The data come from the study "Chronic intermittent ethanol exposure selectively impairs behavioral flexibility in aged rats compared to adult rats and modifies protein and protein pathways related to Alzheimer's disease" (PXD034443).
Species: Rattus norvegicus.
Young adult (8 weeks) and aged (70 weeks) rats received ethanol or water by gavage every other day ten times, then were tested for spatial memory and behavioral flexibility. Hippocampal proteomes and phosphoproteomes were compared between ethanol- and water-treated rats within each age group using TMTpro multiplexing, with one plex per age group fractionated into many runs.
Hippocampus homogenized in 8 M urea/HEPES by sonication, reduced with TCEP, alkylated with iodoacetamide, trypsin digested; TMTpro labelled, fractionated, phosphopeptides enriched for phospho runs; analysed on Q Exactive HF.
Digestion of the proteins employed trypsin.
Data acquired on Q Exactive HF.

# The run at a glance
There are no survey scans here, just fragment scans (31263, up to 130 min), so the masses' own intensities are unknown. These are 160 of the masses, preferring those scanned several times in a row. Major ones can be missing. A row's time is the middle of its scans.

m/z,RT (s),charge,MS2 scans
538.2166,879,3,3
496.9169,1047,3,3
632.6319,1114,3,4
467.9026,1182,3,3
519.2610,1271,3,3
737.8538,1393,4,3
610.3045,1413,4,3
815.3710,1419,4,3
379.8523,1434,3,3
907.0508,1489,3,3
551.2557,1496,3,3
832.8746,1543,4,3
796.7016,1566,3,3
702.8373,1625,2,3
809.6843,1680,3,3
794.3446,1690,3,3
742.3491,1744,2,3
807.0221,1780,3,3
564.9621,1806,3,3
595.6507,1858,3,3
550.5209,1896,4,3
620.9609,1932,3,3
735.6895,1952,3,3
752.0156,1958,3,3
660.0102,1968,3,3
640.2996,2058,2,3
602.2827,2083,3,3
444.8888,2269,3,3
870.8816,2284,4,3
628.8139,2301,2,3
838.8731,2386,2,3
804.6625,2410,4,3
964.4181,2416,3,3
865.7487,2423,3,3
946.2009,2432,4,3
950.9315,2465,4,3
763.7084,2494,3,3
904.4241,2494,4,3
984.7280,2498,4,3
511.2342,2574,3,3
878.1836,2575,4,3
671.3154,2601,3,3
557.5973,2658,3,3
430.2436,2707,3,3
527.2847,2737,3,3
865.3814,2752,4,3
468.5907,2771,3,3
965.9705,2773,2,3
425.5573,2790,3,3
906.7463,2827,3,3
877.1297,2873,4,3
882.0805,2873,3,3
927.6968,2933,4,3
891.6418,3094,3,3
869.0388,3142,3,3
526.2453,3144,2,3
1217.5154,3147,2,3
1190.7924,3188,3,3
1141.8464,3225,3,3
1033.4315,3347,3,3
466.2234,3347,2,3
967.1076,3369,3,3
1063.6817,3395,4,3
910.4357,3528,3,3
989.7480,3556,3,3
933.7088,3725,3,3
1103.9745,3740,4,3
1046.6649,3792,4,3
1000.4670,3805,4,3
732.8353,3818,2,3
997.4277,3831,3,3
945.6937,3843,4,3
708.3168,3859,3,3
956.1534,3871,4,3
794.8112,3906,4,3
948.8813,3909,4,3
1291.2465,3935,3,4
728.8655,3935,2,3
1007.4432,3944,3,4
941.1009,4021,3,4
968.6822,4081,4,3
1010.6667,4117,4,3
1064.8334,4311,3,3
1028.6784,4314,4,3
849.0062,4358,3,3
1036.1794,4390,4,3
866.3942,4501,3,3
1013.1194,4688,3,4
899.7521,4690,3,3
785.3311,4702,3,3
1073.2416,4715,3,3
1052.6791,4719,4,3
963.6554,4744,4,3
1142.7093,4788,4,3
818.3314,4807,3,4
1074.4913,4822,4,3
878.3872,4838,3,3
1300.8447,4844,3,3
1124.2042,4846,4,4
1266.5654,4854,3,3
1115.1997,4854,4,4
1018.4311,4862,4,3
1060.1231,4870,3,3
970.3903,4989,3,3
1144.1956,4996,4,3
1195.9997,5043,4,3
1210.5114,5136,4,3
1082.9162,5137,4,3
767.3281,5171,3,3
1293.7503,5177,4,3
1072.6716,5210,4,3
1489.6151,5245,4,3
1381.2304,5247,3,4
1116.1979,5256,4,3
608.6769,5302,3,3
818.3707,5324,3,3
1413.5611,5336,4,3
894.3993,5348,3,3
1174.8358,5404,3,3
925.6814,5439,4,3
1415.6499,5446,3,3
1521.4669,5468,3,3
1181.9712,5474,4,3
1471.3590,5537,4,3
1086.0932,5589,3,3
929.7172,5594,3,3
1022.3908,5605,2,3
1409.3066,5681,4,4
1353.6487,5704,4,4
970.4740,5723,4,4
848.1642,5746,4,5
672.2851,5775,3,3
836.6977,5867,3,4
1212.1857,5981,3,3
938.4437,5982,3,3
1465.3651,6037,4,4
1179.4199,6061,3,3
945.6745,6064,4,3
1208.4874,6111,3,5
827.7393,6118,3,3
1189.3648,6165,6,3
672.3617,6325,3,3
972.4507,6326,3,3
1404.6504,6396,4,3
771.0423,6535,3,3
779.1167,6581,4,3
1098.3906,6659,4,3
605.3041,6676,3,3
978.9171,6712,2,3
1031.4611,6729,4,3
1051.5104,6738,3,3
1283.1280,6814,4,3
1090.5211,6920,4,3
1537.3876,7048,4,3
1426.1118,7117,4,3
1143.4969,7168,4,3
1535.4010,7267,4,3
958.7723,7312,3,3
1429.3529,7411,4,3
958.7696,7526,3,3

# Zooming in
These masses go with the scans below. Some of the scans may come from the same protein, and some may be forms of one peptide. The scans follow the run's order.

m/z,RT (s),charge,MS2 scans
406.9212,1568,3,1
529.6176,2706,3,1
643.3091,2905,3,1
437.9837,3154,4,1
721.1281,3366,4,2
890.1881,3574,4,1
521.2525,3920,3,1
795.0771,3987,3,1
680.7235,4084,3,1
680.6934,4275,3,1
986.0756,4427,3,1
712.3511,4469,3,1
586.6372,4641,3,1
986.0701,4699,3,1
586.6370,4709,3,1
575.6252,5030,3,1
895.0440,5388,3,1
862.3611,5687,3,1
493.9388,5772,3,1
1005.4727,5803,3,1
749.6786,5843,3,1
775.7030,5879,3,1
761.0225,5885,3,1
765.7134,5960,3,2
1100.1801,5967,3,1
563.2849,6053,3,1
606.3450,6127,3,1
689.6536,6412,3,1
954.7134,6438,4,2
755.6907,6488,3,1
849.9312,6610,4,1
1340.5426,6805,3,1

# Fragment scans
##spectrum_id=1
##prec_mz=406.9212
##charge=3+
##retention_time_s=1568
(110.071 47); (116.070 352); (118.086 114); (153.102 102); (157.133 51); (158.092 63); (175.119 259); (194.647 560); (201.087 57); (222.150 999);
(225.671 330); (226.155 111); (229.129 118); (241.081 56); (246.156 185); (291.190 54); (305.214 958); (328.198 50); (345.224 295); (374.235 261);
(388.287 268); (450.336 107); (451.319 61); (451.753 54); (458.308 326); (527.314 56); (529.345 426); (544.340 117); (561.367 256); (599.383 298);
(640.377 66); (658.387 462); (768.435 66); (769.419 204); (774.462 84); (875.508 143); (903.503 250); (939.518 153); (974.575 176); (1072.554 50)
Potential peptides:
- K[TMTpro]QEALVAR: 60%
- [TMTpro]-KQEALVAR: 35%
Source protein: Spectrin alpha chain, non-erythrocytic 1 (Sptan1, P16086)
Ion assignments, taking the likeliest candidate: 158.092 y1-NH3, 175.119 y1, 229.129 y2-NH3, 246.156 y2, 305.214 cleaved tag, 328.198 y3-NH3, 345.224 y3, 458.308 y4, 529.345 y5, 544.340 b2-NH3, 561.367 b2, 640.377 y6-H2O, 658.387 y6, 768.435 y7-H2O, 769.419 y7-NH3

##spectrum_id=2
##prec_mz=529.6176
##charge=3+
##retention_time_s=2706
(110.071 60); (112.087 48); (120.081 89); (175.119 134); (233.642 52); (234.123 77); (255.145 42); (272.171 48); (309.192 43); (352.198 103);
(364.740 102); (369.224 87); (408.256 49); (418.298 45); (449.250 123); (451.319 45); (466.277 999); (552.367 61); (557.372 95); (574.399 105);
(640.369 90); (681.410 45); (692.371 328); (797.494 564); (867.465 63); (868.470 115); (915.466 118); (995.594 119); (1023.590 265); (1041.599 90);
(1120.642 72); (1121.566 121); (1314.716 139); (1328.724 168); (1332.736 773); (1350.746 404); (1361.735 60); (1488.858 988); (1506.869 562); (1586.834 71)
Potential peptides:
- [TMTpro]-LRPGS[Phospho]PEPPPR: 99%
Source protein: Dendrin (Ddn, P50617)
Ion assignments: 112.087 immonium R-NH3, 175.119 y1, 233.642 y4^2, 255.145 y2-NH3, 272.171 y2, 352.198 y3-NH3, 364.740 b4^2, 369.224 y3, 418.298 b1, 449.250 y4-NH3, 466.277 y4, 557.372 b2-NH3, 574.399 b2, 692.371 y6, 797.494 b5-H3PO4, 915.466 y9-H3PO4, 1023.590 b7-H3PO4, 1120.642 b8-H3PO4, 1121.566 b7, 1586.834 precursor

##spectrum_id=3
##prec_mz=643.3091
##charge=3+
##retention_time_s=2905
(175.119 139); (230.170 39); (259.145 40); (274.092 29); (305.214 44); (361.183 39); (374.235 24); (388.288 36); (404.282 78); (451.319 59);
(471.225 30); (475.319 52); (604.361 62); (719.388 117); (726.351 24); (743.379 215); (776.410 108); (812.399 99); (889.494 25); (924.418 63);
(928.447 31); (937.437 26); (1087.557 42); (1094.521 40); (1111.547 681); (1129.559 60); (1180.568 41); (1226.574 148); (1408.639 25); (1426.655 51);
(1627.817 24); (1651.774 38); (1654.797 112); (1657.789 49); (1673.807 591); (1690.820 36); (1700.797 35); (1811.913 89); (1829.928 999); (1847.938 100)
Potential peptides:
- [TMTpro]-VAEN[Deamidated]GLES[Phospho]PERGER: 90%
Source protein: non-specific serine/threonine protein kinase (Lmtk3, F1LSB5)
Ion assignments: 175.119 y1, 259.145 y4^2, 305.214 cleaved tag, 361.183 y3, 404.282 b1, 471.225 y8-H3PO4^2, 475.319 b2, 604.361 b3, 719.388 b4, 726.351 y6-NH3, 743.379 y6, 776.410 b5, 812.399 y7-H3PO4, 889.494 b6, 1087.557 b8-H3PO4, 1111.547 y10-H3PO4, 1226.574 y11-H3PO4, 1426.655 y13-H3PO4

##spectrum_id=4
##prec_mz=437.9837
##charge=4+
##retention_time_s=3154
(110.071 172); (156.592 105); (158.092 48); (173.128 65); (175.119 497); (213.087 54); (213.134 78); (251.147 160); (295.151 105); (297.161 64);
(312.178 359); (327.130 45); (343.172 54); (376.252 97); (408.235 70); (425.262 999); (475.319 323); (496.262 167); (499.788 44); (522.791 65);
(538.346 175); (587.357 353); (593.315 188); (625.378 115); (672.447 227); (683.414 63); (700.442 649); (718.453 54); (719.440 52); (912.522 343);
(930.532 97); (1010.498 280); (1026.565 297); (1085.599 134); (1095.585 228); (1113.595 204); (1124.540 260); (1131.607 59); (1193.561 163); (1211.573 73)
Potential peptides:
- [TMTpro]-RGS[Phospho]LPDNSILHR: 99%
Source protein: Sorbin and SH3 domain-containing protein 2 (Sorbs2, O35413)
Ion assignments: 110.071 immonium H, 156.592 y2^2, 158.092 y1-NH3, 175.119 y1, 213.087 internal-PD, 213.134 y3^2, 295.151 y2-NH3, 312.178 y2, 327.130 internal-PDN, 343.172 b3^2, 408.235 y3-NH3, 425.262 y3, 538.346 y4, 587.357 b3-H3PO4, 625.378 y5, 700.442 b4-H3PO4, 912.522 b6-H3PO4, 1010.498 b6, 1026.565 b7-H3PO4, 1113.595 b8-H3PO4, 1124.540 b7, 1193.561 b8-H2O, 1211.573 b8

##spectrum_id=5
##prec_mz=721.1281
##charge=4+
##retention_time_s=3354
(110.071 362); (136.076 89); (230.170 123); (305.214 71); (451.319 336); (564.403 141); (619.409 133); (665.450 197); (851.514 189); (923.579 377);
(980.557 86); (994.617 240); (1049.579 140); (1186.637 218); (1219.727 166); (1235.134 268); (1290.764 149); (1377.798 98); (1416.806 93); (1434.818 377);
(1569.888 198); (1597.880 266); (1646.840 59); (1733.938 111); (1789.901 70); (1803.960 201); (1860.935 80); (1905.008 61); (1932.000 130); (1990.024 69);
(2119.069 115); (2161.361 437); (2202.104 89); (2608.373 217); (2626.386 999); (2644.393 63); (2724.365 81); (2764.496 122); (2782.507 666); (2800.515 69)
Potential peptides:
- [TMTpro]-K[TMTpro]ADAPQASGYHS[Phospho]EGETLK[TMTpro]: 99%
Source protein: Ubiquitin carboxyl-terminal hydrolase 54 (Usp54, Q6IE24)
Ion assignments: 110.071 immonium H, 136.076 immonium Y, 305.214 cleaved tag, 451.319 y1, 564.403 y2, 665.450 y3, 851.514 y5, 923.579 b3, 980.557 y6, 994.617 b4, 1049.579 y7-H3PO4, 1186.637 y8-H3PO4, 1219.727 b6, 1290.764 b7, 1377.798 b8, 1416.806 b9-H2O, 1434.818 b9, 1569.888 a10, 1597.880 b10, 1789.901 y14-H3PO4, 1803.960 b12-H3PO4, 1860.935 y15-H3PO4, 1990.024 b14-H3PO4, 2119.069 b15-H3PO4

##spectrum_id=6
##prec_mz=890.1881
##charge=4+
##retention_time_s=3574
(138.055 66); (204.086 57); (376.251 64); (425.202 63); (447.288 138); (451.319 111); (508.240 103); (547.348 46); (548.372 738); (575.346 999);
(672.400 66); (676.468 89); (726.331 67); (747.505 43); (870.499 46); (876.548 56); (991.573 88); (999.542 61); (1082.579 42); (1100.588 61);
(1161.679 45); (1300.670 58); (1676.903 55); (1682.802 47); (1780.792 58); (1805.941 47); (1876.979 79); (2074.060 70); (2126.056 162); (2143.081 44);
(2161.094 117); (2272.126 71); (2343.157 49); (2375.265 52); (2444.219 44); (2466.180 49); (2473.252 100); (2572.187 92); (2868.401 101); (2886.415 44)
Potential peptides: no confident match

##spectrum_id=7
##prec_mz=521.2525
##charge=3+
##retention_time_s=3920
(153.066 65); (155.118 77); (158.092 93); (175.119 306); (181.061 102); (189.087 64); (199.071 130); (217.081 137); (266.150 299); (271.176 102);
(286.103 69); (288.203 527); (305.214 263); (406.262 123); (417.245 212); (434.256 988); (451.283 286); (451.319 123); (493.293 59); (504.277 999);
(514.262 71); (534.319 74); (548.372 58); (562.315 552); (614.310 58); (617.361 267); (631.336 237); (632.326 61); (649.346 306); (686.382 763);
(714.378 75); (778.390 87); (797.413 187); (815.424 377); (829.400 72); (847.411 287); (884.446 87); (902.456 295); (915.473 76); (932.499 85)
Potential peptides:
- [TMTpro]-EQSES[Phospho]LSELR: 99%
Source protein: MTCL family member 3 (Mtcl3, A0ABK0L8H3)
Ion assignments: 158.092 y1-NH3, 175.119 y1, 189.087 internal-SE-CO, 199.071 internal-SE-H2O, 217.081 internal-SE, 271.176 y2-NH3, 288.203 y2, 305.214 cleaved tag, 406.262 a1, 417.245 y3, 434.256 b1, 504.277 y4, 534.319 a2, 562.315 b2, 617.361 y5, 631.336 b3-H2O, 632.326 b3-NH3, 649.346 b3, 686.382 y6-H3PO4, 778.390 b4, 815.424 y7-H3PO4, 847.411 b5-H3PO4, 902.456 y8-H3PO4

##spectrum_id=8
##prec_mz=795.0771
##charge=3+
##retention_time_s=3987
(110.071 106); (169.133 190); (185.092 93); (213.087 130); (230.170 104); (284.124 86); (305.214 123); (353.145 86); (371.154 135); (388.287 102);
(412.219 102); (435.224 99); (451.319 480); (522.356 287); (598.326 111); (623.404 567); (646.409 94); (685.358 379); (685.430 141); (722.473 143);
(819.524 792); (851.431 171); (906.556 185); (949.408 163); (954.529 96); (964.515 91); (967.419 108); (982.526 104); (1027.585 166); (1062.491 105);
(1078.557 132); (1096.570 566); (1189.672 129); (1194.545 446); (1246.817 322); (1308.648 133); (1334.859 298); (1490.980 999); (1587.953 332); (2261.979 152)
Potential peptides:
- [TMTpro]-SHSS[Phospho]PSLNPDASPVTAK[TMTpro]: 55%
- [TMTpro]-SHS[Phospho]SPSLNPDASPVTAK[TMTpro]: 35%
- [TMTpro]-S[Phospho]HSSPSLNPDASPVTAK[TMTpro]: 5%
Source protein: Pleckstrin and Sec7 domain containing 3 (Psd3, D4A404)
Ion assignments, taking the likeliest candidate: 110.071 immonium H, 185.092 internal-PS, 213.087 internal-PD, 284.124 internal-PDA, 305.214 cleaved tag, 371.154 internal-PDAS, 412.219 internal-PSLN, 435.224 b6-H3PO4^2, 451.319 y1, 522.356 y2, 598.326 b3-H2O, 623.404 y3, 685.358 b4-H3PO4, 722.473 y4, 819.524 y5, 906.556 y6, 949.408 b6-H2O, 967.419 b6, 982.526 b7-H3PO4, 1062.491 b7-H2O, 1096.570 b8-H3PO4, 1189.672 y9, 1194.545 b8, 1308.648 b10-H3PO4

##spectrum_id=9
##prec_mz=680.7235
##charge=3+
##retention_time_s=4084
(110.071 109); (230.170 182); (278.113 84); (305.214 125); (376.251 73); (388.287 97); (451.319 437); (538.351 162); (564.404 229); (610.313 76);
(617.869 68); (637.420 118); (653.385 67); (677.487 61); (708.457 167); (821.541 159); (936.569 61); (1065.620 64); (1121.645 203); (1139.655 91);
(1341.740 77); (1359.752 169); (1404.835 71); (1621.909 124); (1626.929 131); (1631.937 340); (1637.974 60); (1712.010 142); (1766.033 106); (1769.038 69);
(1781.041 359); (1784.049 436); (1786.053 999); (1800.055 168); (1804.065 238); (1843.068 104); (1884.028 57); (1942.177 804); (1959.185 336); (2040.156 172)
Potential peptides:
- [TMTpro]-AS[Phospho]EK[TMTpro]DIAVSK[TMTpro]: 99%
Source protein: Nuclear pore complex protein Nup153 (Nup153, P49791)
Ion assignments: 305.214 cleaved tag, 376.251 b1, 451.319 y1, 538.351 y2, 610.313 b5^2, 617.869 b6-H3PO4^2, 637.420 y3, 653.385 b7-H3PO4^2, 708.457 y4, 821.541 y5, 936.569 y6, 1121.645 b5-H3PO4, 1404.835 b8-H3PO4, 2040.156 precursor

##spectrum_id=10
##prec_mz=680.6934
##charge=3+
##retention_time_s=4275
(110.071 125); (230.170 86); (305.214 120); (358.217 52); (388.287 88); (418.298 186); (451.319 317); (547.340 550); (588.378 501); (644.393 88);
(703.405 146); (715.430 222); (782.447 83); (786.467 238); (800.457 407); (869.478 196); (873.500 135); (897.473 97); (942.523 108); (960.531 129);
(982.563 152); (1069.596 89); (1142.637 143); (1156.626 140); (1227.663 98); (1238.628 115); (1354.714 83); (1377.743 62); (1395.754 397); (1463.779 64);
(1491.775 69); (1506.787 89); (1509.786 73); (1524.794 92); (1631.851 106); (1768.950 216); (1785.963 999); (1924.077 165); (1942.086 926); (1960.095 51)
Potential peptides:
- [TMTpro]-LEPAASSLS[Phospho]PDHK[TMTpro]: 99%
Source protein: Paralemmin A kinase anchor protein (Pakap, A0A8I6A5A3)
Ion assignments: 110.071 immonium H, 305.214 cleaved tag, 418.298 b1, 451.319 y1, 547.340 b2, 588.378 y2, 644.393 b3, 703.405 y3, 715.430 b4, 782.447 y4-H2O, 786.467 b5, 800.457 y4, 869.478 y5-H3PO4, 873.500 b6, 942.523 b7-H2O, 960.531 b7, 982.563 y6-H3PO4, 1069.596 y7-H3PO4, 1142.637 b9-H3PO4, 1156.626 y8-H3PO4, 1227.663 y9-H3PO4, 1354.714 b11-H3PO4, 1395.754 y11-H3PO4, 1491.775 b12-H3PO4, 1524.794 y12-H3PO4

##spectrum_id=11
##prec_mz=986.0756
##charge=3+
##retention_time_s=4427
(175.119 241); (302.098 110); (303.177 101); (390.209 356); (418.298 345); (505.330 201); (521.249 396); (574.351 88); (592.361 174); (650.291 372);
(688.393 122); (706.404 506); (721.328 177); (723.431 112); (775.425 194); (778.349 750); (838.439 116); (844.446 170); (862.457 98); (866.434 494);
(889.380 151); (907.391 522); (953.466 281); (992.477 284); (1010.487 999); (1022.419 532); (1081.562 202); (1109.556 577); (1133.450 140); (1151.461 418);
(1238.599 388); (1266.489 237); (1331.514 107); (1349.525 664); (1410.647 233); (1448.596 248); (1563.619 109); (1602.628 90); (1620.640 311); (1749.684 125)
Potential peptides:
- [TMTpro]-LSSNC[Carbamidomethyl]SGVEGDVT[Phospho]DEDEGAEMSQR: 99%
Source protein: Phosphoinositide phospholipase C (Plcl2, F1M324)
Ion assignments: 175.119 y1, 302.098 internal-EGD, 303.177 y2, 390.209 y3, 418.298 b1, 505.330 b2, 521.249 y4, 574.351 b3-H2O, 592.361 b3, 650.291 y5, 688.393 b4-H2O, 706.404 b4, 721.328 y6, 778.349 y7, 838.439 a5, 866.434 b5, 889.380 y8-H2O, 907.391 y8, 953.466 b6, 992.477 b7-H2O, 1010.487 b7, 1022.419 y9, 1081.562 a8, 1109.556 b8, 1133.450 y10-H2O, 1151.461 y10, 1238.599 b9, 1266.489 y11, 1349.525 y12-H3PO4, 1410.647 b11, 1448.596 y13-H3PO4, 1563.619 y14-H3PO4, 1620.640 y15-H3PO4, 1749.684 y16-H3PO4

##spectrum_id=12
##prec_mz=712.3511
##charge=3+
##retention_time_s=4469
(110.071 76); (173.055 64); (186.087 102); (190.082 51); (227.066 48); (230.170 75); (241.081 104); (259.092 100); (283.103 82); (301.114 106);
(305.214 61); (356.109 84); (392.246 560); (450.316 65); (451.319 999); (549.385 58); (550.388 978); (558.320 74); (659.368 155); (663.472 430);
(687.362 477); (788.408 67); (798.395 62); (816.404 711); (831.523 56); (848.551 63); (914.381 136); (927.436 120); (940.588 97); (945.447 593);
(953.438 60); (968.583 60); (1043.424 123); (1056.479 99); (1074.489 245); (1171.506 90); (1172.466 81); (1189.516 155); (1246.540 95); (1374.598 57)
Potential peptides:
- [TMTpro]-SPS[Phospho]EEEEDGQLVK[TMTpro]: 95%
Source protein: Rho guanine nucleotide exchange factor 28 (Arhgef28, P0C6P5)
Ion assignments: 173.055 internal-DG, 186.087 internal-GQ, 241.081 internal-EE-H2O, 259.092 internal-EE, 301.114 internal-DGQ, 305.214 cleaved tag, 392.246 b1, 451.319 y1, 550.388 y2, 558.320 b3-H3PO4, 663.472 y3, 687.362 b4-H3PO4, 816.404 b5-H3PO4, 831.523 y5-NH3, 848.551 y5, 914.381 b5, 945.447 b6-H3PO4, 1043.424 b6, 1074.489 b7-H3PO4, 1172.466 b7, 1189.516 b8-H3PO4, 1246.540 b9-H3PO4, 1374.598 b10-H3PO4

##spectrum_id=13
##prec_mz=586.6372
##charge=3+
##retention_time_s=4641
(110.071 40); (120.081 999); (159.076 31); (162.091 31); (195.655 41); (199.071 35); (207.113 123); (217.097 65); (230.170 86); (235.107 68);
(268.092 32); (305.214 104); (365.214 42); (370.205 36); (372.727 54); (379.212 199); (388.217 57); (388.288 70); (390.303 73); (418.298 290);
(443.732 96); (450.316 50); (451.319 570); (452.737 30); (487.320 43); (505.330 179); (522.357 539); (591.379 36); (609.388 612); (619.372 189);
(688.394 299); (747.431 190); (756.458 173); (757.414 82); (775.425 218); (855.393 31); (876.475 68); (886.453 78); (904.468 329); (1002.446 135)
Potential peptides:
- [TMTpro]-ISNS[Phospho]SEFSAK[TMTpro]: 80%
- [TMTpro]-ISNSS[Phospho]EFSAK[TMTpro]: 20%
Source protein: Pleckstrin and Sec7 domain containing 3 (Psd3, D4A404)
Ion assignments, taking the likeliest candidate: 120.081 immonium F, 159.076 internal-SA, 207.113 internal-FS-CO, 217.097 internal-FS-H2O, 235.107 internal-FS, 305.214 cleaved tag, 390.303 a1, 418.298 b1, 451.319 y1, 487.320 b2-H2O, 505.330 b2, 522.357 y2, 591.379 a3, 609.388 y3, 619.372 b3, 688.394 b4-H3PO4, 756.458 y4, 775.425 b5-H3PO4, 855.393 b5-H2O, 904.468 b6-H3PO4, 1002.446 b6

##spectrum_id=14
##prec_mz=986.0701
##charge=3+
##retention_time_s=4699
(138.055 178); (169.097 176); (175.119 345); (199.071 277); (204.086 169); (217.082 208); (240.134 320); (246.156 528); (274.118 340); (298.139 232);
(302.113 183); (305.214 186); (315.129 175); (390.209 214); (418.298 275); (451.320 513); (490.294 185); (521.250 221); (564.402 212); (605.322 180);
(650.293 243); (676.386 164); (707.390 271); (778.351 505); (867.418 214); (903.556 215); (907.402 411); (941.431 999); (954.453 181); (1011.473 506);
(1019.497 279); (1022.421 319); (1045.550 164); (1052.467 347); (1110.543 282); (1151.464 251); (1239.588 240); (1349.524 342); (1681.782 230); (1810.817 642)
Potential peptides:
- [TMTpro]-LS[Phospho]SNC[Carbamidomethyl]SGVEGDVTDEDEGAEMSQR: 30%
- [TMTpro]-LSS[Phospho]NC[Carbamidomethyl]SGVEGDVTDEDEGAEMSQR: 25%
- [TMTpro]-LSSNC[Carbamidomethyl]S[Phospho]GVEGDVTDEDEGAEMSQR: 25%
- [TMTpro]-LSSNC[Carbamidomethyl]SGVEGDVT[Phospho]DEDEGAEMSQR: 10%
Source protein: Phosphoinositide phospholipase C (Plcl2, F1M324)
Ion assignments, taking the likeliest candidate: 175.119 y1, 305.214 cleaved tag, 390.209 y3, 418.298 b1, 521.250 y4, 650.293 y5, 778.351 y7, 907.402 y8, 1022.421 y9, 1151.464 y10, 1349.524 y12-H2O

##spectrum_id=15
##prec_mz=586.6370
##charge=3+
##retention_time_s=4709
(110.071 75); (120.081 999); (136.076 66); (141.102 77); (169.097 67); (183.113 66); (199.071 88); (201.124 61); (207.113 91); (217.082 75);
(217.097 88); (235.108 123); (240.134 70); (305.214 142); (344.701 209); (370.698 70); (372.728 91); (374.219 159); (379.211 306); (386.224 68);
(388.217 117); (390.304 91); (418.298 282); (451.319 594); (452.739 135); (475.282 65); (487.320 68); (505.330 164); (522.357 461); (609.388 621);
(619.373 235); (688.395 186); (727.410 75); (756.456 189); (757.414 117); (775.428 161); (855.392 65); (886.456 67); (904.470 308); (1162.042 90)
Potential peptides:
- [TMTpro]-ISNS[Phospho]SEFSAK[TMTpro]: 95%
- [TMTpro]-ISNSS[Phospho]EFSAK[TMTpro]: 5%
Source protein: Pleckstrin and Sec7 domain containing 3 (Psd3, D4A404)
Ion assignments, taking the likeliest candidate: 120.081 immonium F, 199.071 internal-SE-H2O, 207.113 internal-FS-CO, 217.082 internal-SE, 217.097 internal-FS-H2O, 235.108 internal-FS, 305.214 cleaved tag, 390.304 a1, 418.298 b1, 451.319 y1, 487.320 b2-H2O, 505.330 b2, 522.357 y2, 609.388 y3, 619.373 b3, 688.395 b4-H3PO4, 756.456 y4, 775.428 b5-H3PO4, 855.392 b5-H2O, 904.470 b6-H3PO4

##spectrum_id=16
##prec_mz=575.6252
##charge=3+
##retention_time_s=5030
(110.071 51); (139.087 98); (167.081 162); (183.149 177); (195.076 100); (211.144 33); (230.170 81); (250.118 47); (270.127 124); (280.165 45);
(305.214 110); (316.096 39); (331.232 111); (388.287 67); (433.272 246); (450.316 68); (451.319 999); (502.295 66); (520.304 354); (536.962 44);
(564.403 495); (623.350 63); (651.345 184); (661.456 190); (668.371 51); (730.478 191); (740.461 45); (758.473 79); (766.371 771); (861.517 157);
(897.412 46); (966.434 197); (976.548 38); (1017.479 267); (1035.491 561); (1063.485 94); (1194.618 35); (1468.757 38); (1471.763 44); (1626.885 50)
Potential peptides:
- [TMTpro]-QSMDMS[Phospho]PIK[TMTpro]: 99%
Source protein: ATP-dependent RNA helicase DHX8 (Dhx8, A0A0G2K283)
Ion assignments: 183.149 internal-PI-CO, 211.144 internal-PI, 305.214 cleaved tag, 331.232 y3^2, 433.272 b1, 451.319 y1, 502.295 b2-H2O, 520.304 b2, 564.403 y2, 623.350 a3, 651.345 b3, 661.456 y3, 730.478 y4-H3PO4, 766.371 b4, 861.517 y5-H3PO4, 897.412 b5, 966.434 b6-H3PO4, 976.548 y6-H3PO4, 1063.485 b7-H3PO4, 1194.618 y8-H3PO4

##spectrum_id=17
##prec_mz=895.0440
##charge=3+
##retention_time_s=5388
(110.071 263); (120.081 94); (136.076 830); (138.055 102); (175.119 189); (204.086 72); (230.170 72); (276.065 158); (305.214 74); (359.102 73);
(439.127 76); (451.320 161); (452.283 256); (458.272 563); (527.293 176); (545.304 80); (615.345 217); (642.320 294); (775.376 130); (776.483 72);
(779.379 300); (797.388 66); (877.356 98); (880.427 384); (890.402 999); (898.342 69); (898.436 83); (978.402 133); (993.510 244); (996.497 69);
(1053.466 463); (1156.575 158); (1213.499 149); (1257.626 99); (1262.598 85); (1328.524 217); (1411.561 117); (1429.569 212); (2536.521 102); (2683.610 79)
Potential peptides:
- [TMTpro]-FYC[Carbamidomethyl]DYC[Carbamidomethyl]DTYLTHDS[Phospho]PSVR: 99%
Source protein: U1 small nuclear ribonucleoprotein C (Snrpc, D3ZCL3)
Ion assignments: 110.071 immonium H, 120.081 immonium F, 136.076 immonium Y, 175.119 y1, 276.065 internal-C[Carbamidomethyl]D, 305.214 cleaved tag, 439.127 internal-YC[Carbamidomethyl]D, 452.283 b1, 458.272 y4, 527.293 y5-H3PO4, 615.345 b2, 642.320 y6-H3PO4, 775.376 b3, 779.379 y7-H3PO4, 877.356 y7, 880.427 y8-H3PO4, 890.402 b4, 978.402 y8, 993.510 y9-H3PO4, 1053.466 b5, 1156.575 y10-H3PO4, 1213.499 b6, 1257.626 y11-H3PO4, 1328.524 b7, 1411.561 b8-H2O, 1429.569 b8

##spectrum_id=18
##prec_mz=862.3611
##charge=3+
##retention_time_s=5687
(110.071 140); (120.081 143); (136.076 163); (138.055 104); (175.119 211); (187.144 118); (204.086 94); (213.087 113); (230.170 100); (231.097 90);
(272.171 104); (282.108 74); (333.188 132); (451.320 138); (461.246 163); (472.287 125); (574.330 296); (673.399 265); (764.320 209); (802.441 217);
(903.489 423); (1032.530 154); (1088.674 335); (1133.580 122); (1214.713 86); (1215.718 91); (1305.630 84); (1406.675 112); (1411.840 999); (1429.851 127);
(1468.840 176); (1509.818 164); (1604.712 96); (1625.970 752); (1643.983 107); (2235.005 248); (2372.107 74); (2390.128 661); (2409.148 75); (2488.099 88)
Potential peptides:
- [Acetyl]-ATPDS[Phospho]PGMDGQTGDTETEVLQSAR: 60%
- [Acetyl]-AT[Phospho]PDSPGMDGQTGDTETEVLQSAR: 30%
Source protein: RNA polymerase I subunit E (Polr1e, F7ESP7)
Ion assignments, taking the likeliest candidate: 175.119 y1, 333.188 y3, 461.246 y4, 574.330 y5, 673.399 y6, 802.441 y7, 903.489 y8, 1032.530 y9, 1133.580 y10, 1305.630 y12, 1406.675 y13

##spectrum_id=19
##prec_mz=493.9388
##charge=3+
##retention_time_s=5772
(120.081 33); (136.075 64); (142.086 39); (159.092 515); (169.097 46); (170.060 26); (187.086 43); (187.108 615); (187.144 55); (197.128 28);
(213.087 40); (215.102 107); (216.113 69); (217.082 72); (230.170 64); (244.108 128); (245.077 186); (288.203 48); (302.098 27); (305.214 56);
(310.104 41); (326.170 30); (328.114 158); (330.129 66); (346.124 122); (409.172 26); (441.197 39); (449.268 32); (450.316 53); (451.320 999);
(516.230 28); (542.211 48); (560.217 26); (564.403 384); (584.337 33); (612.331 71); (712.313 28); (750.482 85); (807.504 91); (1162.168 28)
Potential peptides:
- DVDETIGWIK[TMTpro]: 99%
Source protein: Spectrin alpha chain, non-erythrocytic 1 (Sptan1, P16086)
Ion assignments: 159.092 immonium W, 187.108 a2, 215.102 b2, 216.113 internal-GW-CO, 217.082 internal-DE-CO, 244.108 internal-GW, 245.077 internal-DE, 305.214 cleaved tag, 328.114 internal-DET-H2O, 330.129 b3, 346.124 internal-DET, 451.320 y1, 542.211 b5-H2O, 560.217 b5, 564.403 y2, 712.313 b7-H2O, 750.482 y3, 807.504 y4

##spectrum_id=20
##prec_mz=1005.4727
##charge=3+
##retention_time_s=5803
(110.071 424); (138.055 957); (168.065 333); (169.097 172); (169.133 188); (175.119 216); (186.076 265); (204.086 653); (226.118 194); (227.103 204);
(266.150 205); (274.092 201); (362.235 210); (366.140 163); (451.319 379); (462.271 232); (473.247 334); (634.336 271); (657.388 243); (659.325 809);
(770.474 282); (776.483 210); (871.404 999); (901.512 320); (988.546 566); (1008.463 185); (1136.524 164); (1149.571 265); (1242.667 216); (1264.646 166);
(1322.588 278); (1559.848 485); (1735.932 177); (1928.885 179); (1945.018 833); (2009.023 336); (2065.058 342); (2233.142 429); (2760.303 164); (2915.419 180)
Potential peptides:
- [TMTpro]-GPPTLMSPES[Phospho]PTLGEGAHPDWPGGSR: 80%
- [TMTpro]-GPPTLMSPESPT[Phospho]LGEGAHPDWPGGSR: 10%
Source protein: Jade family PHD finger 2 (Jade2, A0ABK0LGP6)
Ion assignments, taking the likeliest candidate: 110.071 immonium H, 175.119 y1, 362.235 b1, 473.247 y5, 657.388 b4, 659.325 y6, 770.474 b5, 871.404 y8, 901.512 b6, 988.546 b7, 1008.463 y9, 1136.524 y11, 1322.588 y13, 1928.885 y19-H3PO4

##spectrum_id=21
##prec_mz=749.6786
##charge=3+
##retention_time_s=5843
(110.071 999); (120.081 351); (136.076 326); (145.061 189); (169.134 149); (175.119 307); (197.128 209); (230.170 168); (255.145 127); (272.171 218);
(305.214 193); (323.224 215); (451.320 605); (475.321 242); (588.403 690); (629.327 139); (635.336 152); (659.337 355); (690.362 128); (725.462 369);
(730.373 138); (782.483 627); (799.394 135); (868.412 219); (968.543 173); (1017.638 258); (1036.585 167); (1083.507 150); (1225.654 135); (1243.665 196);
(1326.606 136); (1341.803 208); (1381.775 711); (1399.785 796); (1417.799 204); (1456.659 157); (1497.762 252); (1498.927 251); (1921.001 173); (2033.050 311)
Potential peptides:
- [TMTpro]-GLLHGWS[Phospho]QSS[Phospho]TEEVPR: 50%
- [TMTpro]-GLLHGWSQS[Phospho]S[Phospho]TEEVPR: 35%
- [TMTpro]-GLLHGWS[Phospho]QS[Phospho]STEEVPR: 10%
Source protein: Sorbin and SH3 domain-containing protein 2 (Sorbs2, O35413)
Ion assignments, taking the likeliest candidate: 110.071 immonium H, 175.119 y1, 255.145 y2-NH3, 272.171 y2, 305.214 cleaved tag, 475.321 b2, 588.403 b3, 629.327 y5, 725.462 b4, 730.373 y6, 782.483 b5, 799.394 y7-H3PO4

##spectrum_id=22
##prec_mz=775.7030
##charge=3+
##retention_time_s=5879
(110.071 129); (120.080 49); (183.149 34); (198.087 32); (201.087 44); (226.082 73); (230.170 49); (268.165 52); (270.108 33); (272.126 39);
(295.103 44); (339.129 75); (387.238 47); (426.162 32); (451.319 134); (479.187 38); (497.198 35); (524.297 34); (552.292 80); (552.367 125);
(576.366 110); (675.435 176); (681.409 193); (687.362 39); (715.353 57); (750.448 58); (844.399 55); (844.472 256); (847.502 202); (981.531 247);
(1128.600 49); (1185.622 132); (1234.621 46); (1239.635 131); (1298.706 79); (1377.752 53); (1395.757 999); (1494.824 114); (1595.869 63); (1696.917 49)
Potential peptides:
- [Acetyl]-ASS[Phospho]SSSTTVPLGFHYETK[TMTpro]: 35%
- [Acetyl]-ASSS[Phospho]SSTTVPLGFHYETK[TMTpro]: 25%
- [Acetyl]-ASSSS[Phospho]STTVPLGFHYETK[TMTpro]: 15%
- [Acetyl]-ASSSSS[Phospho]TTVPLGFHYETK[TMTpro]: 15%
Source protein: Bcl2-like 13 (Bcl2l13, A0A8I6ABQ2)
Ion assignments, taking the likeliest candidate: 110.071 immonium H, 120.080 immonium F, 201.087 b2, 268.165 internal-PLG, 270.108 b3-H3PO4, 451.319 y1, 552.292 internal-PLGFH, 552.367 y2, 681.409 y3, 715.353 internal-PLGFHY, 844.472 y4, 981.531 y5, 1128.600 y6, 1185.622 y7, 1298.706 y8, 1377.752 y9-H2O, 1395.757 y9, 1494.824 y10, 1595.869 y11, 1696.917 y12

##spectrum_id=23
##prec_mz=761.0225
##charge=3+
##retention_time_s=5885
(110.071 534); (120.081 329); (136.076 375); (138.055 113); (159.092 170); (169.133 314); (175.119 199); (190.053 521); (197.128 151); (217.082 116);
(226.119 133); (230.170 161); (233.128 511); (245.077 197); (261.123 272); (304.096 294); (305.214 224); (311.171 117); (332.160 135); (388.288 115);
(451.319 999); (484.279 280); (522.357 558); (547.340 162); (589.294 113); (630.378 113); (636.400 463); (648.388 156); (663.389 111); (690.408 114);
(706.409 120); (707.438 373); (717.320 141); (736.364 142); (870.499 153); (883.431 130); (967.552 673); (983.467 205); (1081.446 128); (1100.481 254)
Potential peptides:
- [Acetyl]-M[Oxidation]NPVYS[Phospho]PGSSGVPYANAK[TMTpro]: 70%
- [Acetyl]-M[Oxidation]NPVYSPGS[Phospho]SGVPYANAK[TMTpro]: 10%
- [Acetyl]-M[Oxidation]NPVYSPGSS[Phospho]GVPYANAK[TMTpro]: 10%
Source protein: Myelin-associated neurite-outgrowth inhibitor (Fam168b, D4AEP3)
Ion assignments, taking the likeliest candidate: 136.076 immonium Y, 169.133 internal-PV-CO, 190.053 b1, 197.128 internal-PV, 233.128 internal-PY-CO, 261.123 internal-PY, 304.096 b2, 305.214 cleaved tag, 311.171 internal-NPV, 332.160 internal-PYA, 451.319 y1, 484.279 y6^2, 522.357 y2, 636.400 y3, 690.408 y4-NH3, 707.438 y4, 870.499 y5, 967.552 y6

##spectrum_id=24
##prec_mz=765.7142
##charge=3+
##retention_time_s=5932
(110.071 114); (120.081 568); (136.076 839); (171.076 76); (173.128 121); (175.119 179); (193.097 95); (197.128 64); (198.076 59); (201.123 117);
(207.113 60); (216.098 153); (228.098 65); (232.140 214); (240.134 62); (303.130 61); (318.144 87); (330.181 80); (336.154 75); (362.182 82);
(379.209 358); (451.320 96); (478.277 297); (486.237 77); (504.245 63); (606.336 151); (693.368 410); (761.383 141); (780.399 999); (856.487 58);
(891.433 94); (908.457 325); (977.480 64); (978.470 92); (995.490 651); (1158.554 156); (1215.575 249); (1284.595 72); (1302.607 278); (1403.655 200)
Potential peptides: no reliable match

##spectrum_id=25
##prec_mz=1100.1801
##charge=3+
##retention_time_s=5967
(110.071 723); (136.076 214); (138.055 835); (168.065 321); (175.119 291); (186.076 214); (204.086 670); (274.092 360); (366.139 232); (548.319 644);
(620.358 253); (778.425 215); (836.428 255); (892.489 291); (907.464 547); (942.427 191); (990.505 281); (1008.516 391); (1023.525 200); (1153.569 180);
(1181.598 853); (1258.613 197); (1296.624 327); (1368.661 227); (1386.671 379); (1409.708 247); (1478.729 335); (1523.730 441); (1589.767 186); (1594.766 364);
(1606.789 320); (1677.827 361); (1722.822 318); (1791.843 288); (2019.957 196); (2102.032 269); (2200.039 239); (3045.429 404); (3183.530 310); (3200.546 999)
Potential peptides:
- [TMTpro]-SLDSAETYSQHAQS[Phospho]LDGTMGSSIPLYR: 99%
Source protein: Sorbin and SH3 domain-containing protein 2 (Sorbs2, O35413)
Ion assignments: 110.071 immonium H, 136.076 immonium Y, 175.119 y1, 548.319 y4, 620.358 b3, 778.425 b5, 892.489 y8, 907.464 b6, 990.505 b7-H2O, 1008.516 b7, 1023.525 y9, 1153.569 b8-H2O, 1181.598 y11, 1258.613 b9, 1296.624 y12, 1368.661 b10-H2O, 1386.671 b10, 1409.708 y13, 1478.729 y14-H3PO4, 1523.730 b11, 1594.766 b12, 1606.789 y15-H3PO4, 1677.827 y16-H3PO4, 1722.822 b13, 1791.843 b14-H3PO4, 2019.957 b16-H3PO4

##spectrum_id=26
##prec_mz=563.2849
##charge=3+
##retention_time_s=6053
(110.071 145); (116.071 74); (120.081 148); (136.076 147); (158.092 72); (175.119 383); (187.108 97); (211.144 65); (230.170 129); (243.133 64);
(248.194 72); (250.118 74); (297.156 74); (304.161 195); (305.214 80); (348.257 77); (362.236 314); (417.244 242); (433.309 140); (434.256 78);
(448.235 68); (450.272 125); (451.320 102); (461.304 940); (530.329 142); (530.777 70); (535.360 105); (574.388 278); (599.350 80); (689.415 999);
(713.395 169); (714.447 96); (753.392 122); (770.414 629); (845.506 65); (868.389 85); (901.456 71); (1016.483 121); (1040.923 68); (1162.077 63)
Potential peptides:
- [TMTpro]-GVIDMGNS[Phospho]LIER: 99%
Source protein: Spectrin alpha chain, non-erythrocytic 1 (Sptan1, P16086)
Ion assignments: 158.092 y1-NH3, 175.119 y1, 243.133 internal-IE, 304.161 y2, 305.214 cleaved tag, 362.236 b1, 417.244 y3, 433.309 a2, 461.304 b2, 530.329 y4, 574.388 b3, 599.350 y5-H3PO4, 689.415 b4, 713.395 y6-H3PO4, 770.414 y7-H3PO4, 868.389 y7, 901.456 y8-H3PO4, 1016.483 y9-H3PO4

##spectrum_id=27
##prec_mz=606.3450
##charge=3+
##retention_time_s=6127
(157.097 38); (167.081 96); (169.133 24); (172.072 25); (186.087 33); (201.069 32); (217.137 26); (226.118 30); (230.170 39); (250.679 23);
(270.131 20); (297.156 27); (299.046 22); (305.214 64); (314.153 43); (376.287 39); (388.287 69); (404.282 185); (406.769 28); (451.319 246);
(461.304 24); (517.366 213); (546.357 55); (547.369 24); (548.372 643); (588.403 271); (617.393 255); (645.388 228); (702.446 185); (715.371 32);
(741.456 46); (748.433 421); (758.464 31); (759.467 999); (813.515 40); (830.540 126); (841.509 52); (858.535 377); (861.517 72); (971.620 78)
Potential peptides:
- [TMTpro]-VLANGVLMS[Phospho]PK[TMTpro]: 99%
Source protein: non-specific serine/threonine protein kinase (Lmtk3, F1LSB5)
Ion assignments: 157.097 internal-GV, 172.072 internal-NG, 186.087 internal-AN, 299.046 internal-MS[Phospho], 305.214 cleaved tag, 376.287 a1, 404.282 b1, 451.319 y1, 517.366 b2, 548.372 y2, 588.403 b3, 617.393 y3-H3PO4, 702.446 b4, 715.371 y3, 741.456 b5-H2O, 748.433 y4-H3PO4, 759.467 b5, 830.540 a6, 841.509 b6-NH3, 858.535 b6, 861.517 y5-H3PO4, 971.620 b7

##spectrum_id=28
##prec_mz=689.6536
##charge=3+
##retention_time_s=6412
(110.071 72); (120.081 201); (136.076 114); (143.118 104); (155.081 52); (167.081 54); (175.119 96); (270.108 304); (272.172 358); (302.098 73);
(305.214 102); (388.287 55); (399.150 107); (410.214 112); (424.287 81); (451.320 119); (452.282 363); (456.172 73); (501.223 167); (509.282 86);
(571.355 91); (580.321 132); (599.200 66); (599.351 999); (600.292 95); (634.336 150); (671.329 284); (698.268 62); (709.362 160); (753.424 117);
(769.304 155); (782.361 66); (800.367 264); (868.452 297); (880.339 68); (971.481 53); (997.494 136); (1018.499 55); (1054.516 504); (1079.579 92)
Potential peptides:
- [TMTpro]-FFPGDEGLEAVC[Carbamidomethyl]S[Phospho]PR with an M+2 precursor: 99%
Source protein: Ribosomal protein S6 kinase delta-1 (Rps6kc1, A0A0G2KB60)
Ion assignments: 120.081 immonium F, 155.081 internal-PG, 175.119 y1, 270.108 internal-PGD, 272.172 y2, 302.098 internal-GDE, 305.214 cleaved tag, 399.150 internal-PGDE, 424.287 a1, 452.282 b1, 456.172 internal-PGDEG, 501.223 y4-H3PO4, 571.355 a2, 599.200 y4, 599.351 b2, 600.292 y5-H3PO4, 671.329 y6-H3PO4, 698.268 y5, 753.424 b4, 769.304 y6, 800.367 y7-H3PO4, 868.452 b5, 880.339 y7-H2O, 997.494 b6, 1054.516 b7

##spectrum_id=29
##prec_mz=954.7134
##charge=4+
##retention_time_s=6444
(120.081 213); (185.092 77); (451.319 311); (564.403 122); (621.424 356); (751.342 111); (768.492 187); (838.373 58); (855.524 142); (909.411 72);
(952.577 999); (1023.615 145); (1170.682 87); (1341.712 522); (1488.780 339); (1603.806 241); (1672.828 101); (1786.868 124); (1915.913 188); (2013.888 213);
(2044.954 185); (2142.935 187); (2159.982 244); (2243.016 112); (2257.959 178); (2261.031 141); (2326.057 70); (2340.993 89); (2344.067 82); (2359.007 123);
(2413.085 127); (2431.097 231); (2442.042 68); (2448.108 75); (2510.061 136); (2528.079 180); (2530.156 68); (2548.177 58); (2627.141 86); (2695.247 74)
Potential peptides:
- [TMTpro]-SEDDSAK[TMTpro]FDS[Phospho]NEEDTTSVFAPSFGLK[TMTpro]: 98%
Source protein: DNA topoisomerase 2 (Top2b, A0A8I5Y7L4)
Ion assignments: 120.081 immonium F, 185.092 internal-PS, 451.319 y1, 564.403 y2, 621.424 y3, 751.342 b4, 768.492 y4, 838.373 b5, 855.524 y5, 909.411 b6, 952.577 y6, 1023.615 y7, 1170.682 y8, 1341.712 b7, 1488.780 b8, 1603.806 b9, 1672.828 b10-H3PO4, 1786.868 b11-H3PO4, 1915.913 b12-H3PO4, 2013.888 b12, 2044.954 b13-H3PO4, 2142.935 b13, 2159.982 b14-H3PO4, 2257.959 b14, 2261.031 b15-H3PO4, 2340.993 b15-H2O, 2359.007 b15, 2442.042 b16-H2O, 2548.177 b18-H3PO4, 2695.247 b19-H3PO4

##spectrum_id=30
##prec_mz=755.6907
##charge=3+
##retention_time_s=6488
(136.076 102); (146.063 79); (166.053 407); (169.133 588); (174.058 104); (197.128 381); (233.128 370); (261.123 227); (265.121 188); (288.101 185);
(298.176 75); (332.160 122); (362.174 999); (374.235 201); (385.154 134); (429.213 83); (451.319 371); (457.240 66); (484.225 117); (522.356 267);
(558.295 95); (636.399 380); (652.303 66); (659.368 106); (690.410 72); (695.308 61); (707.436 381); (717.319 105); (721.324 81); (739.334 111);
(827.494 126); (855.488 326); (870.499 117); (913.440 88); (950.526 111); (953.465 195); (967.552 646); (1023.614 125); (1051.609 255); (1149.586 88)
Potential peptides:
- [Acetyl]-MNPVYS[Phospho]PGSSGVPYANAK[TMTpro]: 70%
- [Acetyl]-MNPVYSPGS[Phospho]SGVPYANAK[TMTpro]: 10%
- [Acetyl]-MNPVYSPGSS[Phospho]GVPYANAK[TMTpro]: 10%
Source protein: Myelin-associated neurite-outgrowth inhibitor (Fam168b, D4AEP3)
Ion assignments, taking the likeliest candidate: 136.076 immonium Y, 146.063 a1, 174.058 b1, 288.101 b2, 332.160 internal-PYA, 385.154 b3, 451.319 y1, 484.225 b4, 522.356 y2, 636.399 y3, 690.410 y4-NH3, 707.436 y4, 870.499 y5, 950.526 y6-NH3, 967.552 y6

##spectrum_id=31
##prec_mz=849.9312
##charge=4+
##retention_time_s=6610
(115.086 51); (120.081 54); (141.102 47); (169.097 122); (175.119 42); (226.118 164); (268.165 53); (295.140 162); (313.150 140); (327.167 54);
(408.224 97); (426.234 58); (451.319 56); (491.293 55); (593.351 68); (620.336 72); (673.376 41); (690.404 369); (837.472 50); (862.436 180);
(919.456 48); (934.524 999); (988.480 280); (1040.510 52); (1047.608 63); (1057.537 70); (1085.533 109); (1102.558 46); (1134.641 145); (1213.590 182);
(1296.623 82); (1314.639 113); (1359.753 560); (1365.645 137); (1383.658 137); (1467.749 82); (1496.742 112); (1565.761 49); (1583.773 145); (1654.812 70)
Potential peptides:
- [TMTpro]-WENQGS[Phospho]PQTSLSAPAVPQSLPFPPALHR: 95%
Source protein: Membrane-associated guanylate kinase, WW and PDZ domain-containing protein 2 (Magi2, O88382)
Ion assignments: 120.081 immonium F, 141.102 internal-AP-CO, 169.097 internal-AP, 175.119 y1, 226.118 internal-PQ, 268.165 internal-PAV, 295.140 internal-PQS-H2O, 313.150 internal-PQS, 327.167 internal-PQT, 426.234 internal-PQSL, 491.293 b1, 593.351 y5, 620.336 b2, 673.376 y6-NH3, 690.404 y6, 837.472 y7, 862.436 b4, 919.456 b5, 934.524 y8, 988.480 b6-H3PO4, 1047.608 y9, 1085.533 b7-H3PO4, 1134.641 y10, 1213.590 b8-H3PO4, 1314.639 b9-H3PO4, 1359.753 y12

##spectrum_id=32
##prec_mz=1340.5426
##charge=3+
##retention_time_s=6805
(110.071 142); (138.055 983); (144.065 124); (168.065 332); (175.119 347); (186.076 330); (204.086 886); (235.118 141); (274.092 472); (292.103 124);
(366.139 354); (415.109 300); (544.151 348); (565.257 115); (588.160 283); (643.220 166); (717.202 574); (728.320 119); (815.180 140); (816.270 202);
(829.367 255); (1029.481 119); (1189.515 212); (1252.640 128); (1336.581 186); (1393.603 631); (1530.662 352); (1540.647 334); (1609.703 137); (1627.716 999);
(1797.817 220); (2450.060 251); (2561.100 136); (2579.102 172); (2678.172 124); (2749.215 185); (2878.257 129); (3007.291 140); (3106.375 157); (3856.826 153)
Potential peptides:
- [Acetyl]-MDS[Phospho]DDEVVEEAVEGHLDDDGLPHGFC[Carbamidomethyl]TVTYSSTDR: 99%
Source protein: Histone-lysine N-methyltransferase SETD7 (rCG_49977, A6JV73)
Ion assignments: 110.071 immonium H, 175.119 y1, 235.118 internal-PH, 565.257 y5, 588.160 b5-H3PO4, 717.202 b6-H3PO4, 728.320 y6, 815.180 b6, 816.270 b7-H3PO4, 829.367 y7, 1029.481 y9, 1189.515 y10, 1336.581 y11, 1393.603 y12, 1530.662 y13, 1609.703 y14-H2O, 1627.716 y14, 1797.817 y16, 2450.060 y22, 2561.100 y23-H2O, 2579.102 y23, 2678.172 y24, 2749.215 y25, 2878.257 y26, 3007.291 y27, 3106.375 y28

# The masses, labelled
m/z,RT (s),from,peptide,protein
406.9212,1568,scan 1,K[TMTpro]QEALVAR (site uncertain),Sptan1
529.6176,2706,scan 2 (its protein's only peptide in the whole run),[TMTpro]-LRPGS[Phospho]PEPPPR,Ddn (rests on one peptide)
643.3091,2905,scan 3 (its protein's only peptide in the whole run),[TMTpro]-VAEN[Deamidated]GLES[Phospho]PERGER,Lmtk3 (rests on one peptide)
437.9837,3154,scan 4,[TMTpro]-RGS[Phospho]LPDNSILHR,Sorbs2
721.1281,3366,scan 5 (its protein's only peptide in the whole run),[TMTpro]-K[TMTpro]ADAPQASGYHS[Phospho]EGETLK[TMTpro],Usp54 (rests on one peptide)
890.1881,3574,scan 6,unassigned,-
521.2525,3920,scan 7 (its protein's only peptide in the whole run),[TMTpro]-EQSES[Phospho]LSELR,Mtcl3 (rests on one peptide)
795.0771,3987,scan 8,[TMTpro]-SHSS[Phospho]PSLNPDASPVTAK[TMTpro] (site uncertain),Psd3
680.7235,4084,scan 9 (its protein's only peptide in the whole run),[TMTpro]-AS[Phospho]EK[TMTpro]DIAVSK[TMTpro],Nup153 (rests on one peptide)
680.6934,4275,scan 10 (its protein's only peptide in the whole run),[TMTpro]-LEPAASSLS[Phospho]PDHK[TMTpro],Pakap (rests on one peptide)
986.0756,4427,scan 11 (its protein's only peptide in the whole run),[TMTpro]-LSSNC[Carbamidomethyl]SGVEGDVT[Phospho]DEDEGAEMSQR,Plcl2 (rests on one peptide)
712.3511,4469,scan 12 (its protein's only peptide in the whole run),[TMTpro]-SPS[Phospho]EEEEDGQLVK[TMTpro],Arhgef28 (rests on one peptide)
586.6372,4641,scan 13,[TMTpro]-ISNS[Phospho]SEFSAK[TMTpro] (site uncertain),Psd3
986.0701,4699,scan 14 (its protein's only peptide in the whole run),[TMTpro]-LS[Phospho]SNC[Carbamidomethyl]SGVEGDVTDEDEGAEMSQR (site uncertain),Plcl2 (rests on one peptide)
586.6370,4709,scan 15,[TMTpro]-ISNS[Phospho]SEFSAK[TMTpro] (site uncertain),Psd3
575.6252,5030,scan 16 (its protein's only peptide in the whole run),[TMTpro]-QSMDMS[Phospho]PIK[TMTpro],Dhx8 (rests on one peptide)
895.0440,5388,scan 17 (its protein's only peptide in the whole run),[TMTpro]-FYC[Carbamidomethyl]DYC[Carbamidomethyl]DTYLTHDS[Phospho]PSVR,Snrpc (rests on one peptide)
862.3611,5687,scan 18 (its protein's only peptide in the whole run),[Acetyl]-ATPDS[Phospho]PGMDGQTGDTETEVLQSAR (site uncertain),Polr1e (rests on one peptide)
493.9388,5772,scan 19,DVDETIGWIK[TMTpro],Sptan1
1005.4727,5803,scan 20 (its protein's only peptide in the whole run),[TMTpro]-GPPTLMSPES[Phospho]PTLGEGAHPDWPGGSR (site uncertain),Jade2 (rests on one peptide)
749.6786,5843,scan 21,[TMTpro]-GLLHGWS[Phospho]QSS[Phospho]TEEVPR (site uncertain),Sorbs2
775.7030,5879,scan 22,[Acetyl]-ASS[Phospho]SSSTTVPLGFHYETK[TMTpro] (site uncertain),Bcl2l13
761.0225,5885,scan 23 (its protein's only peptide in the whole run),[Acetyl]-M[Oxidation]NPVYS[Phospho]PGSSGVPYANAK[TMTpro] (site uncertain),Fam168b (rests on one peptide)
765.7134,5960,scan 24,unassigned,-
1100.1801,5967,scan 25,[TMTpro]-SLDSAETYSQHAQS[Phospho]LDGTMGSSIPLYR,Sorbs2
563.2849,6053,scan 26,[TMTpro]-GVIDMGNS[Phospho]LIER,Sptan1
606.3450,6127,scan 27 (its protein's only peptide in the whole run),[TMTpro]-VLANGVLMS[Phospho]PK[TMTpro],Lmtk3 (rests on one peptide)
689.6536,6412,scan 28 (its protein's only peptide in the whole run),[TMTpro]-FFPGDEGLEAVC[Carbamidomethyl]S[Phospho]PR with an M+2 precursor,Rps6kc1 (rests on one peptide)
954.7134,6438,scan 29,[TMTpro]-SEDDSAK[TMTpro]FDS[Phospho]NEEDTTSVFAPSFGLK[TMTpro],Top2b
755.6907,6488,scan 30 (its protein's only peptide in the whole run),[Acetyl]-MNPVYS[Phospho]PGSSGVPYANAK[TMTpro] (site uncertain),Fam168b (rests on one peptide)
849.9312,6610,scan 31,[TMTpro]-WENQGS[Phospho]PQTSLSAPAVPQSLPFPPALHR,Magi2
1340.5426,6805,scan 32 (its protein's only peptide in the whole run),[Acetyl]-MDS[Phospho]DDEVVEEAVEGHLDDDGLPHGFC[Carbamidomethyl]TVTYSSTDR,Histone-lysine N-methyltransferase SETD7 (A6JV73) (rests on one peptide)

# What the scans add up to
- Scans 1, 19 and 26: 3 peptides of Spectrin alpha chain, non-erythrocytic 1 (Sptan1, P16086). These scans cover residues 263-272, 758-765 and 1608-1619 of its 2472 residues.
- Scans 3 and 27: 2 peptides of non-specific serine/threonine protein kinase (Lmtk3, F1LSB5). These scans cover residues 966-979 and 995-1005 of its 1450 residues.
- Scans 4, 21 and 25: 3 peptides of Sorbin and SH3 domain-containing protein 2 (Sorbs2, O35413). These scans cover residues 130-156, 583-598 and 842-853 of its 1196 residues.
- Scans 8, 13 and 15: 2 peptides of Pleckstrin and Sec7 domain containing 3 (Psd3, D4A404). These scans cover residues 41-50 and 337-353 of its 376 residues.